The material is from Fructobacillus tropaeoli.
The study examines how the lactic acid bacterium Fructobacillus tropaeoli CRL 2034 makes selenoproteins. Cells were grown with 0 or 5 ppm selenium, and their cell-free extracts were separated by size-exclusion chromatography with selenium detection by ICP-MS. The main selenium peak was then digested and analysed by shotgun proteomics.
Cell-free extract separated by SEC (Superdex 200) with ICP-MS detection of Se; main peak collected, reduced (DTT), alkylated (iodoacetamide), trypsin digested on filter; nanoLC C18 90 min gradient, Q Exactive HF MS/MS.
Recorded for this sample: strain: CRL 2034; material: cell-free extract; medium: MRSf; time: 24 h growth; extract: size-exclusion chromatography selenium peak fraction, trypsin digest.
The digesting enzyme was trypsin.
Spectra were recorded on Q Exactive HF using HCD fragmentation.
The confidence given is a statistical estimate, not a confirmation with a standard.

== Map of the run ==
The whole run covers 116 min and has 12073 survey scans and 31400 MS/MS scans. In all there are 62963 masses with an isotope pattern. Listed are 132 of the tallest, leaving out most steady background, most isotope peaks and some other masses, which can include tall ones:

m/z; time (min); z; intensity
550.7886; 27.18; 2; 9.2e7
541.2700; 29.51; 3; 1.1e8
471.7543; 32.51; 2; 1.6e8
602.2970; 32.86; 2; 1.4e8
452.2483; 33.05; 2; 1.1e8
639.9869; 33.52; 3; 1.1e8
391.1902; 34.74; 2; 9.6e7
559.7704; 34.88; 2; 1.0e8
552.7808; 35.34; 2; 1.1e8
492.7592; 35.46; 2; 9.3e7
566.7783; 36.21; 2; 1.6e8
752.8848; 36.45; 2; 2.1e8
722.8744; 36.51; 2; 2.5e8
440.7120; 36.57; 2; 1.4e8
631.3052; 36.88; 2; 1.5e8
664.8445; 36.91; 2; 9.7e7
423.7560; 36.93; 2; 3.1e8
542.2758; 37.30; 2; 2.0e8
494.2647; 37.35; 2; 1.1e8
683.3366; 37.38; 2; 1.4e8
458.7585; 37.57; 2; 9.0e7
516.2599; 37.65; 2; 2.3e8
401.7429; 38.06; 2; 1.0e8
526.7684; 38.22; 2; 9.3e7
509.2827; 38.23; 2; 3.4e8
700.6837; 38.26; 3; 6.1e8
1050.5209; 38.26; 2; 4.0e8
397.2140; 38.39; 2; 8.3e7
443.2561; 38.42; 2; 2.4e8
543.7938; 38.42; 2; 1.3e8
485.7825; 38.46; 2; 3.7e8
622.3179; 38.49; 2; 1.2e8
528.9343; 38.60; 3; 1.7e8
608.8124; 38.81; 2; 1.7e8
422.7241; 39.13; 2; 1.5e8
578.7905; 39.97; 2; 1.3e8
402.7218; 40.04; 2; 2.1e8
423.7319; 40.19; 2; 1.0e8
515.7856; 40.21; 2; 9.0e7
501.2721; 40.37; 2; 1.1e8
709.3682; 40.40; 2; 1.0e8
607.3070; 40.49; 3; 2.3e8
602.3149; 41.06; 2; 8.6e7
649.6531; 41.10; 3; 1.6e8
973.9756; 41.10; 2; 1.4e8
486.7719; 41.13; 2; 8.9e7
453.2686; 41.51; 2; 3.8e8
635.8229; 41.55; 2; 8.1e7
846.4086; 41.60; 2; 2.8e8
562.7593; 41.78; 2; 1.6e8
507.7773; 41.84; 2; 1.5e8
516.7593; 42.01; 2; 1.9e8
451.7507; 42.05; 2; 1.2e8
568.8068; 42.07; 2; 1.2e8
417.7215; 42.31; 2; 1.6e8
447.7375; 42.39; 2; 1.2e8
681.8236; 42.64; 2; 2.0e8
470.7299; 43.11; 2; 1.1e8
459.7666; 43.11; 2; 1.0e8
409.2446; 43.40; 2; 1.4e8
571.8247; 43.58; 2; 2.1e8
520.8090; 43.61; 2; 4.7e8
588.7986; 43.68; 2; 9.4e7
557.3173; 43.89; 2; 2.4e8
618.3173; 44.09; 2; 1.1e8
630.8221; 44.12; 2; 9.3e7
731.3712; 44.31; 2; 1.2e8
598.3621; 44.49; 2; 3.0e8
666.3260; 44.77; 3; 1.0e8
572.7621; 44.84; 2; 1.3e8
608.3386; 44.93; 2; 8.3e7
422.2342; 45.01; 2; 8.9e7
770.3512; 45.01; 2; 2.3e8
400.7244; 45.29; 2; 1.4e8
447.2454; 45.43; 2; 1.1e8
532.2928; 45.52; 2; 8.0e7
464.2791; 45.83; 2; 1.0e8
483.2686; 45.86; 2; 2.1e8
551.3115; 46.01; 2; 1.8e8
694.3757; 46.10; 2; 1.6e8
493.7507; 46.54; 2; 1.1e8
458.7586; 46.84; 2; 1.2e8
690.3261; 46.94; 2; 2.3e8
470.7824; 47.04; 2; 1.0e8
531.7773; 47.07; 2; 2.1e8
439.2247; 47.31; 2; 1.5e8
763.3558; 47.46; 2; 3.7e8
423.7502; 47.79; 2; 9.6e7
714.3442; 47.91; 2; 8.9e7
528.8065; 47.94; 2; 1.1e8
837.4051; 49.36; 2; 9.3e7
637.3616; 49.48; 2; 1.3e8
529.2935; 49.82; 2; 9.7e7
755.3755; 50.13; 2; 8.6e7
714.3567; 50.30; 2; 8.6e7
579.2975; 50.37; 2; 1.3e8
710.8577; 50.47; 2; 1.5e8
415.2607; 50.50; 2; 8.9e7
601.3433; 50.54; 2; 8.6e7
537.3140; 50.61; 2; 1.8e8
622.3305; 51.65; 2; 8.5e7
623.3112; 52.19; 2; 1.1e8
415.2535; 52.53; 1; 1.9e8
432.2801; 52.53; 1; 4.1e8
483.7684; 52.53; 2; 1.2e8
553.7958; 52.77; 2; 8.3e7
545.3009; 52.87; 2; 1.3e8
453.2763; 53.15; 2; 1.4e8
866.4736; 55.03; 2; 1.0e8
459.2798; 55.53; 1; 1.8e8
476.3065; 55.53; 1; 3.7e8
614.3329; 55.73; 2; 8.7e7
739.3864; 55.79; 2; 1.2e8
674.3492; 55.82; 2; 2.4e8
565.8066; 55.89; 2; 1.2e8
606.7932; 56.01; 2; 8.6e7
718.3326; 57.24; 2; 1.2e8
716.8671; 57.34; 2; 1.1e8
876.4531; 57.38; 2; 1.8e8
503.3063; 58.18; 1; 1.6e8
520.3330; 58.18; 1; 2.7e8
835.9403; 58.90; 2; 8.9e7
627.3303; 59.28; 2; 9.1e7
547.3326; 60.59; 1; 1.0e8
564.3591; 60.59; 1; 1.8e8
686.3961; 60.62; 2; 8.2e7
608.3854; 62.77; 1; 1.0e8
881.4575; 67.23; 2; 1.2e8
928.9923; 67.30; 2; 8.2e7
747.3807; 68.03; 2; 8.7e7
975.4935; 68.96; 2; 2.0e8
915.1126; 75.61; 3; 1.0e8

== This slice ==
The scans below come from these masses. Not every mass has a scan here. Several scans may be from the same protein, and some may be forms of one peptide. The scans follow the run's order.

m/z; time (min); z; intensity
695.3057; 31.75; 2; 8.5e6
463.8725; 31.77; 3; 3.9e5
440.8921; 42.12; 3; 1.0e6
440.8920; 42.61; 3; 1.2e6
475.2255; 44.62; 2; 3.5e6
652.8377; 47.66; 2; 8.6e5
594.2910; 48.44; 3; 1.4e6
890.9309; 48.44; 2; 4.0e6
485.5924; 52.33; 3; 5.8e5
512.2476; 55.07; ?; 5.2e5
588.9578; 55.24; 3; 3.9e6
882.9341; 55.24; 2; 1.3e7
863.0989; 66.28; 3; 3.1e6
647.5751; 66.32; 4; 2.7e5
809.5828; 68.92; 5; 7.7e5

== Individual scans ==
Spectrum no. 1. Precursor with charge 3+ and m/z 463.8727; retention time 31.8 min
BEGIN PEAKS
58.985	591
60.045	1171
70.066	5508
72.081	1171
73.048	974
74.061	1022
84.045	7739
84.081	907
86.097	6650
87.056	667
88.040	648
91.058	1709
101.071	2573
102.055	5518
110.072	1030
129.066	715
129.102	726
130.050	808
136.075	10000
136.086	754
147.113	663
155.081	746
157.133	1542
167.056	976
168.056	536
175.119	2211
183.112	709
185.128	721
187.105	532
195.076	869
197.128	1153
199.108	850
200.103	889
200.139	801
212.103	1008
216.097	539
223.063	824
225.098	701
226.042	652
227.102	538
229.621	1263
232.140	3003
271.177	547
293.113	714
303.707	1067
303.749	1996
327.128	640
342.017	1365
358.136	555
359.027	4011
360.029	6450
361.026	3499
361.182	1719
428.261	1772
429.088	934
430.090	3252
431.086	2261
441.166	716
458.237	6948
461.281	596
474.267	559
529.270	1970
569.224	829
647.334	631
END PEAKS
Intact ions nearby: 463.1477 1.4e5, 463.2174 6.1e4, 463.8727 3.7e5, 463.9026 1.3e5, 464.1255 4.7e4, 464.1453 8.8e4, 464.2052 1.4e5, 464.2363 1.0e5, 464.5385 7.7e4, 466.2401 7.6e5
Peaks accounted for:
mz,ion
175.119,y1 +R
232.140,y2 +G
361.182,y3 +E
458.237,y4 +P
229.621,y4^2
529.270,y5 +A
212.103,b2 +NP
441.166,b4 +ND
569.224,b5 +Q
195.076,b2-NH3
87.056,a1
327.128,int PND
358.136,int NDQ
70.066,imm P
84.045,imm E-H2O
88.040,imm D
101.071,imm Q
102.055,imm E
136.075,imm Y
Candidate: NPNDQYEAPEGR 99%

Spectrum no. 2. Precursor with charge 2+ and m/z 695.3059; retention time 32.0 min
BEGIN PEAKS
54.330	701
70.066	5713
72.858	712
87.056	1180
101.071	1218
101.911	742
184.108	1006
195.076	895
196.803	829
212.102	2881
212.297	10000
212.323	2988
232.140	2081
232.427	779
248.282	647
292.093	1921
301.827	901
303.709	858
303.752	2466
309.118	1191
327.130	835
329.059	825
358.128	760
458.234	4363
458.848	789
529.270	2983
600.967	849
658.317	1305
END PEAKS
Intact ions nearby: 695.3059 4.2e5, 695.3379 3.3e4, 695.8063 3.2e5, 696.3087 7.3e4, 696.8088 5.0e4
The same neutral mass as scan 1, at another charge and at about the same time. Recurring here: that scan's b2, y2, y4 and y5.
Peaks accounted for:
mz,ion
232.140,y2 +GR
458.234,y4 +PE
529.270,y5 +A
658.317,y6 +E
212.102,b2 +NP
195.076,b2-NH3
309.118,b3-NH3
87.056,a1
184.108,a2
327.130,int PND
70.066,imm P
101.071,imm Q
Candidate: NPNDQYEAPEGR 90%

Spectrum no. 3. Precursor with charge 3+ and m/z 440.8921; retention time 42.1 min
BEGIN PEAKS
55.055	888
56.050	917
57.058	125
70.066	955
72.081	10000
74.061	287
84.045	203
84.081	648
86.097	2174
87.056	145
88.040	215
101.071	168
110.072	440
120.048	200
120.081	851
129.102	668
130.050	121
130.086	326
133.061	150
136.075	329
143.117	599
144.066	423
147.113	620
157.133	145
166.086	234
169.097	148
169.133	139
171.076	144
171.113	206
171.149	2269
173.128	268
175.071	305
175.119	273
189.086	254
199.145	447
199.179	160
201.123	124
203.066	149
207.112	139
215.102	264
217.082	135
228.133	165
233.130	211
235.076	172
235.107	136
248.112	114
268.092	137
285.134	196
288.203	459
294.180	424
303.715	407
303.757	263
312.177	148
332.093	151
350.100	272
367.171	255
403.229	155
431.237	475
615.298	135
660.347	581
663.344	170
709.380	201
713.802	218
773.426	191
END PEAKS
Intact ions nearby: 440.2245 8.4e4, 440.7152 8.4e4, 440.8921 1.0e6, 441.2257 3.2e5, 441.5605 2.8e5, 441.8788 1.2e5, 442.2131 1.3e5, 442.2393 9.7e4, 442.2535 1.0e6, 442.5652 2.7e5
Peaks accounted for:
mz,ion
147.113,y1 +K
74.061,y1^2
294.180,y2 +F
431.237,y3 +H
660.347,y5 +TQ
773.426,y6 +I
199.145,b2 +VV
129.102,y1-H2O
130.086,y1-NH3
171.149,a2
175.071,int DS-CO
203.066,int DS
215.102,int VD
235.076,int SM[Oxidation]
285.134,int HF
332.093,int DSM[Oxidation]-H2O
350.100,int DSM[Oxidation]
367.171,int TQH
72.081,imm V
84.045,imm Q-NH3
84.081,imm K-NH3
86.097,imm L/I
88.040,imm D
101.071,imm Q
110.072,imm H
120.081,imm F
Candidate: VVDSM[Oxidation]ITQHFK 99%

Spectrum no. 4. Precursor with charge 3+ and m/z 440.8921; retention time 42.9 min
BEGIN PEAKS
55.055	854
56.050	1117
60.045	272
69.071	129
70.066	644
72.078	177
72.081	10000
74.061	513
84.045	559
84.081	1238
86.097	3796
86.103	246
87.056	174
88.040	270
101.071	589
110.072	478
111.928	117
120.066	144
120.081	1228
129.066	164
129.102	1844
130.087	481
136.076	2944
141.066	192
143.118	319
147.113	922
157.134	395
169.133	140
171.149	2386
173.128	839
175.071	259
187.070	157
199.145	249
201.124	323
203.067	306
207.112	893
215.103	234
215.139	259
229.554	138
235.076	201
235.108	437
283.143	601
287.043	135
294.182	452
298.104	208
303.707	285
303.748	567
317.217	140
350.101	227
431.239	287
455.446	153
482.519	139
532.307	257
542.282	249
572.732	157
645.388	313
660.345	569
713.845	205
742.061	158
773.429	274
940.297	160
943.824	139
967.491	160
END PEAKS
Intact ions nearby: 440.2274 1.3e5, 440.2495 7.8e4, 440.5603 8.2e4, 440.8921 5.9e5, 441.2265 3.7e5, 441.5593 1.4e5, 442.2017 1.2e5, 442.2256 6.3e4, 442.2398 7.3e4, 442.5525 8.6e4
Same precursor as scan 3. Shared peaks include that scan's b2, y1, y1^2, y2, y3, y5 and y6.
Peaks accounted for:
mz,ion
147.113,y1 +K
74.061,y1^2
294.182,y2 +F
431.239,y3 +H
660.345,y5 +TQ
773.429,y6 +I
199.145,b2 +VV
129.102,y1-H2O
130.087,y1-NH3
171.149,a2
175.071,int DS-CO
203.067,int DS
215.103,int VD
215.139,int IT
235.076,int SM[Oxidation]
350.101,int DSM[Oxidation]
60.045,imm S
72.081,imm V
84.045,imm Q-NH3
84.081,imm K-NH3
86.097,imm L/I
88.040,imm D
101.071,imm Q
110.072,imm H
120.081,imm F
Candidate: VVDSM[Oxidation]ITQHFK 99%

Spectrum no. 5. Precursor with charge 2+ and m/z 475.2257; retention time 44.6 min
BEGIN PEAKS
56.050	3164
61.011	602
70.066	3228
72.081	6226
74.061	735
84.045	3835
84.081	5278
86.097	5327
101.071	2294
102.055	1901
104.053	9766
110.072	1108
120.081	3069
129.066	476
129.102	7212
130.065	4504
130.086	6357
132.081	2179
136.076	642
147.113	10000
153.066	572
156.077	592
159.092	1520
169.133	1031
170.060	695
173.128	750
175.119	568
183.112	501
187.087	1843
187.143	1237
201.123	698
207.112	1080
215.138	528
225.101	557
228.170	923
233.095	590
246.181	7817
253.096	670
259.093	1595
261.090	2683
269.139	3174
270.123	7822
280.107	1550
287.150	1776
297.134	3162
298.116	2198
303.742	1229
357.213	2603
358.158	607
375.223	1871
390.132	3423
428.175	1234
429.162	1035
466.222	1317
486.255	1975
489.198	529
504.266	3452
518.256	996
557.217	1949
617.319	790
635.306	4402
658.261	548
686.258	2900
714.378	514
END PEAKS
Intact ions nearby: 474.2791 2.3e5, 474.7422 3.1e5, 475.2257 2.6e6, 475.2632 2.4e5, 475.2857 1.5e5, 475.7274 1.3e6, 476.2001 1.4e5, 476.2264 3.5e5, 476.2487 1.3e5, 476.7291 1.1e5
Peaks accounted for:
mz,ion
147.113,y1 +K
246.181,y2 +V
375.223,y3 +E
504.266,y4 +E
635.306,y5 +M
129.102,y1-H2O
130.086,y1-NH3
228.170,y2-H2O
357.213,y3-H2O
486.255,y4-H2O
297.134,b2-H2O
298.116,b2-NH3
428.175,b3-H2O
429.162,b3-NH3
557.217,b4-H2O
686.258,b5-H2O
101.071,a1
287.150,a2
466.222,precursor-H2O^2
233.095,int ME-CO
259.093,int EE
261.090,int ME
358.158,int EEV
390.132,int MEE
489.198,int MEEV
72.081,imm V
84.045,imm E-H2O
84.081,imm K-NH3
102.055,imm E
104.053,imm M
159.092,imm W
Candidate: QWMEEVK 99%

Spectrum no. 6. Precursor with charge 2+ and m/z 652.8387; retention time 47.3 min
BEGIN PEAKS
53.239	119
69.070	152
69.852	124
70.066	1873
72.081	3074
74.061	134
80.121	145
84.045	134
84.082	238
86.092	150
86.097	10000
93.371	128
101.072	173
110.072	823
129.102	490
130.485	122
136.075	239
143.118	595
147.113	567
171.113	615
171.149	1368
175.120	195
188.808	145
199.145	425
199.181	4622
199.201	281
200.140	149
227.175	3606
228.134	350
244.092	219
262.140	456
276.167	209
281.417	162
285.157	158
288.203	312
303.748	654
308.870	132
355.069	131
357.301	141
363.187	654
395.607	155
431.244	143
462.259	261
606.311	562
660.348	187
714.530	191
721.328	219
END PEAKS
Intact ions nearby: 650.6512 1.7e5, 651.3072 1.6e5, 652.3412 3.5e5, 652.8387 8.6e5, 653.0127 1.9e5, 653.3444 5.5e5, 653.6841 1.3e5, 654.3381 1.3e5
Peaks accounted for:
mz,ion
147.113,y1 +K
431.244,y3 +HF
660.348,y5 +TQ
199.145,b2 +VV
129.102,y1-H2O
171.149,a2
72.081,imm V
74.061,imm T
84.045,imm Q-NH3
84.082,imm K-NH3
86.097,imm L/I
101.072,imm Q
110.072,imm H
Candidate: VVDSMITQHFK 45%; alternatively LLINEDGSVTDK at M+1 25%
More than one peptide fits the precursor and some of the fragments.

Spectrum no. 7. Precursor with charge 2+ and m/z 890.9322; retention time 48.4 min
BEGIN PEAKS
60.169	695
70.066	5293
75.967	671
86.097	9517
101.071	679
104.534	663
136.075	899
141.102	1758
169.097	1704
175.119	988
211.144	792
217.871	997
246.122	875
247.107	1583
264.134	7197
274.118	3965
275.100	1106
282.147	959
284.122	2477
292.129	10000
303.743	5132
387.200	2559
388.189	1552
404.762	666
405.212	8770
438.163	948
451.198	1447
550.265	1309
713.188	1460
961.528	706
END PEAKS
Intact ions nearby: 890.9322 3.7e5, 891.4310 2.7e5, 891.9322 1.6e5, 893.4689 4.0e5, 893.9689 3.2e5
Peaks accounted for:
mz,ion
175.119,y1 +R
451.198,y3 +M[Oxidation]E
550.265,y4 +V
292.129,b2 +QY
405.212,b3 +L
274.118,b2-H2O
275.100,b2-NH3
387.200,b3-H2O
388.189,b3-NH3
101.071,a1
264.134,a2
141.102,int PA-CO
169.097,int PA
211.144,int LP
284.122,int PAD
70.066,imm P
86.097,imm L/I
136.075,imm Y
Candidate: QYLPADGNSTLAVM[Oxidation]ER 90%

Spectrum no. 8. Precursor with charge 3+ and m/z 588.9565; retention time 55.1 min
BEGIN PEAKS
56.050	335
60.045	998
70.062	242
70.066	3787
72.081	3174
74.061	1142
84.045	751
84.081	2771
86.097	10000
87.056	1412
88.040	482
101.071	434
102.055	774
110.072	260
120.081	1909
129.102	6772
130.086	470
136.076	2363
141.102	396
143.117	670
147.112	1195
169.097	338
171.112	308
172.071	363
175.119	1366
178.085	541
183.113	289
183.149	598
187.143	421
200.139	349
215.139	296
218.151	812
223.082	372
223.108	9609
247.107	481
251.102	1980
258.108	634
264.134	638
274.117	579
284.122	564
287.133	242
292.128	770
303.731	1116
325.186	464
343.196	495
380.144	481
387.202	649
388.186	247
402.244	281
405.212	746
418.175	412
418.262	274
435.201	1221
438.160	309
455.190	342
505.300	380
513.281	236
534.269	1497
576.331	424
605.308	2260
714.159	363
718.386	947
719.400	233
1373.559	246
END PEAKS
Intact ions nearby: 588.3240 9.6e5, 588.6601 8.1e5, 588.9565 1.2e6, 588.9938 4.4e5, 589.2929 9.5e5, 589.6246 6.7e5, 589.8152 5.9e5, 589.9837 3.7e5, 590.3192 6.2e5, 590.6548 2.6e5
Against scan 7, this peptide measures about 16.00 Da lighter. The peaks in common include that scan's b2, b3 and y1. Moved by the same mass: that scan's y3 to 435.201, y4 to 534.269.
Peaks accounted for:
mz,ion
175.119,y1 +R
435.201,y3 +ME
534.269,y4 +V
605.308,y5 +A
718.386,y6 +L
292.128,b2 +QY
405.212,b3 +L
287.133,y2-NH3
418.175,y3-NH3
274.117,b2-H2O
387.202,b3-H2O
388.186,b3-NH3
101.071,a1
264.134,a2
141.102,int PA-CO
143.117,int AV-CO
169.097,int PA
171.112,int AV
172.071,int GN
187.143,int TL-CO
215.139,int TL
284.122,int PAD
455.190,int PADGN
60.045,imm S
70.066,imm P
72.081,imm V
74.061,imm T
84.045,imm E-H2O
86.097,imm L/I
87.056,imm N
88.040,imm D
102.055,imm E
136.076,imm Y
Candidate: QYLPADGNSTLAVMER 90%
Another precursor seems to contribute: SYEAGIKPIEVASSIAK [z=3] - y1 147.112, y2 218.151, b2 251.102, b3 380.144, y4 418.262, y5 505.300, y6 576.331

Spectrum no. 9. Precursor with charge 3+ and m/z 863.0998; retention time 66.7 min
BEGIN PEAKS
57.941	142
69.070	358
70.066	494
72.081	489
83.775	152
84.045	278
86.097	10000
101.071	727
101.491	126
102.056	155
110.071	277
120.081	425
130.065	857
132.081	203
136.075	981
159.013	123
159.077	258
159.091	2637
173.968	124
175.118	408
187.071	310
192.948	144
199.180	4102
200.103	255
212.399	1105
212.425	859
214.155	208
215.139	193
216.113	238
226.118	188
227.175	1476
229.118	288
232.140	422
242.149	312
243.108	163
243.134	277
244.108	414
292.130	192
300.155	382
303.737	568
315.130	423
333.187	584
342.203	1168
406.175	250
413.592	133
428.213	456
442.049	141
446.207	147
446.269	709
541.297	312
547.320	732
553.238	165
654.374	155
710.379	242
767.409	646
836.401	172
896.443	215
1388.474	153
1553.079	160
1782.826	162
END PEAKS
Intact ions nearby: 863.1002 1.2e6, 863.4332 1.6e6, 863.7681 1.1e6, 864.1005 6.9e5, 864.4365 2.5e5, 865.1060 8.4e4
Peaks accounted for:
mz,ion
175.118,y1 +R
232.140,y2 +G
333.187,y3 +T
446.269,y4 +L
547.320,y5 +T
710.379,y6 +Y
767.409,y7 +G
896.443,y8 +E
227.175,b2 +IL
342.203,b3 +D
541.297,b5 +AQ
654.374,b6 +L
199.180,a2
159.077,int TG
187.071,int DA
200.103,int AQ
214.155,int QL-CO
215.139,int TL
216.113,int GW-CO
229.118,int LD
242.149,int QL
243.134,int LE
244.108,int GW
300.155,int LDA
315.130,int DAQ
428.213,int LDAQ
84.045,imm E-H2O
86.097,imm L/I
101.071,imm Q
102.056,imm E
110.071,imm H
136.075,imm Y
159.091,imm W
Candidate: ILDAQLSEHQAEGWLEGYTLTGR 99%

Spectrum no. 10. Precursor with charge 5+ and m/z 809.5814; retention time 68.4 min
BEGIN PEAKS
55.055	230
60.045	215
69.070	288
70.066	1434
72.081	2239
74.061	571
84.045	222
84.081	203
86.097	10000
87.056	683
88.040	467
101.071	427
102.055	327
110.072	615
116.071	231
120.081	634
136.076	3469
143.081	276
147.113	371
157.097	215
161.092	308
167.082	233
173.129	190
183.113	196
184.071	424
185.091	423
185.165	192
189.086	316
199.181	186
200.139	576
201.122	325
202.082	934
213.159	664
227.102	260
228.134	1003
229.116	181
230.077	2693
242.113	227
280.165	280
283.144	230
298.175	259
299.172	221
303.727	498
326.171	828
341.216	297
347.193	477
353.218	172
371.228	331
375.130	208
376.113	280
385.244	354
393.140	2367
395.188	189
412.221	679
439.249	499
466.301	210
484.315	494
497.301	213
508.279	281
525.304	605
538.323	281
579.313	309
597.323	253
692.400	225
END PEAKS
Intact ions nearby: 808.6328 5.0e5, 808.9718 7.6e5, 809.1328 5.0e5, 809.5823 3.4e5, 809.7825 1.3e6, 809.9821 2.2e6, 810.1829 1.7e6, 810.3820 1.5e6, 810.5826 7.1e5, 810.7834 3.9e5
Peaks accounted for:
mz,ion
147.113,y1 +K
74.061,y1^2
347.193,y3 +AE
299.172,y5^2 +HL
230.077,b2 +ND
393.140,b3 +Y
375.130,b3-H2O
376.113,b3-NH3
87.056,a1
202.082,a2
157.097,int PS-CO
161.092,int ST-CO
167.082,int PS-H2O
173.129,int SL-CO
183.113,int SL-H2O
185.091,int PS
189.086,int ST
200.139,int LN-CO
201.122,int SL
228.134,int LN
280.165,int PSL-H2O
298.175,int PSL
341.216,int LNL
412.221,int PSLN
525.304,int PSLNL
60.045,imm S
70.066,imm P
84.045,imm E-H2O
84.081,imm K-NH3
86.097,imm L/I
88.040,imm D
101.071,imm Q
102.055,imm E
110.072,imm H
120.081,imm F
136.076,imm Y
Candidate: NDYPSLNLISTSTAFQQDHNGYTHQDPGMLTHLAEK 60%

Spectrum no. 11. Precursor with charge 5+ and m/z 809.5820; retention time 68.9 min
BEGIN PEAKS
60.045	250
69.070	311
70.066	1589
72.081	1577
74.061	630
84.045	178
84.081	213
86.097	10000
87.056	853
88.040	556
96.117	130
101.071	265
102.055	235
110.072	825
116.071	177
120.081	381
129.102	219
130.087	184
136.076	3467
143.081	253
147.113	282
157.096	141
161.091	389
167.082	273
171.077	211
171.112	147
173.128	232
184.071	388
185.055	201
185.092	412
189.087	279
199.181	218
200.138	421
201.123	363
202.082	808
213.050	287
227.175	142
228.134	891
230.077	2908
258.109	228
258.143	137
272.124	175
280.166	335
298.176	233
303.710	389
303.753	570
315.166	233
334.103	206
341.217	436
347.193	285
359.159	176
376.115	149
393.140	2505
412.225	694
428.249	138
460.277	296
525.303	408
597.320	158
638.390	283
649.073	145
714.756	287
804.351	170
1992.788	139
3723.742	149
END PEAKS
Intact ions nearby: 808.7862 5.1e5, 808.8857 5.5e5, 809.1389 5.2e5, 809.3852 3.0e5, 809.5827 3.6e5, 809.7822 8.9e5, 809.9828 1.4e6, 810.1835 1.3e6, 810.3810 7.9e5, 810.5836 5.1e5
Peaks accounted for:
mz,ion
147.113,y1 +K
74.061,y1^2
347.193,y3 +AE
460.277,y4 +L
230.077,b2 +ND
393.140,b3 +Y
804.351,b7
129.102,y1-H2O
130.087,y1-NH3
258.143,y2-H2O
213.050,b2-NH3
376.115,b3-NH3
87.056,a1
202.082,a2
157.096,int PS-CO
161.091,int ST-CO
167.082,int PS-H2O
171.077,int ST-H2O
173.128,int SL-CO
185.092,int PS
189.087,int ST
199.181,int LI-CO
200.138,int LN-CO
201.123,int SL
227.175,int LI
228.134,int LN
280.166,int PSL-H2O
298.176,int PSL
315.166,int SLN
341.217,int LNL
428.249,int SLNL
525.303,int PSLNL
638.390,int PSLNLI
60.045,imm S
70.066,imm P
84.045,imm E-H2O
84.081,imm K-NH3
86.097,imm L/I
88.040,imm D
101.071,imm Q
102.055,imm E
110.072,imm H
120.081,imm F
136.076,imm Y
Candidate: NDYPSLNLISTSTAFQQDHNGYTHQDPGMLTHLAEK 60%

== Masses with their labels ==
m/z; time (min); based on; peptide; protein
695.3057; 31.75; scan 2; NPNDQYEAPEGR; Phosphoketolase (A0A3F3H105)
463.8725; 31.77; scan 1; NPNDQYEAPEGR; Phosphoketolase (A0A3F3H105)
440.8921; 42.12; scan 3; VVDSM[Oxidation]ITQHFK; Phosphoketolase (A0A3F3H105)
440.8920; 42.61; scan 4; VVDSM[Oxidation]ITQHFK; Phosphoketolase (A0A3F3H105)
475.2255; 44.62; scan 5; QWMEEVK; Phosphoketolase (A0A3F3H105)
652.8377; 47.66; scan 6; VVDSMITQHFK (only a guess); Phosphoketolase (A0A3F3H105), if the peptide is right
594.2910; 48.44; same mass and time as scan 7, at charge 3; QYLPADGNSTLAVM[Oxidation]ER; Phosphoketolase (A0A3F3H105)
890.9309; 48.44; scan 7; QYLPADGNSTLAVM[Oxidation]ER; Phosphoketolase (A0A3F3H105)
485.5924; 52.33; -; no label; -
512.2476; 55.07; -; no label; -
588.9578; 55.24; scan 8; QYLPADGNSTLAVMER; Phosphoketolase (A0A3F3H105)
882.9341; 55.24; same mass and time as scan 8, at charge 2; QYLPADGNSTLAVMER; Phosphoketolase (A0A3F3H105)
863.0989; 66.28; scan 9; ILDAQLSEHQAEGWLEGYTLTGR; Phosphoketolase (A0A3F3H105)
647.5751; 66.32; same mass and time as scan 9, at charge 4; ILDAQLSEHQAEGWLEGYTLTGR; Phosphoketolase (A0A3F3H105)
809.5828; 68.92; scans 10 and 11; NDYPSLNLISTSTAFQQDHNGYTHQDPGMLTHLAEK (uncertain); Phosphoketolase (A0A3F3H105), if the peptide is right

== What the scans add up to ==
- Scans 1, 2, 3, 4, 5, 7, 8 and 9: 5 peptides of Phosphoketolase (FTRO_0080320, A0A3F3H105). These scans cover residues 456-497, 510-520 and 574-589 of its 817 residues. Scans 6, 10 and 11 may belong here too.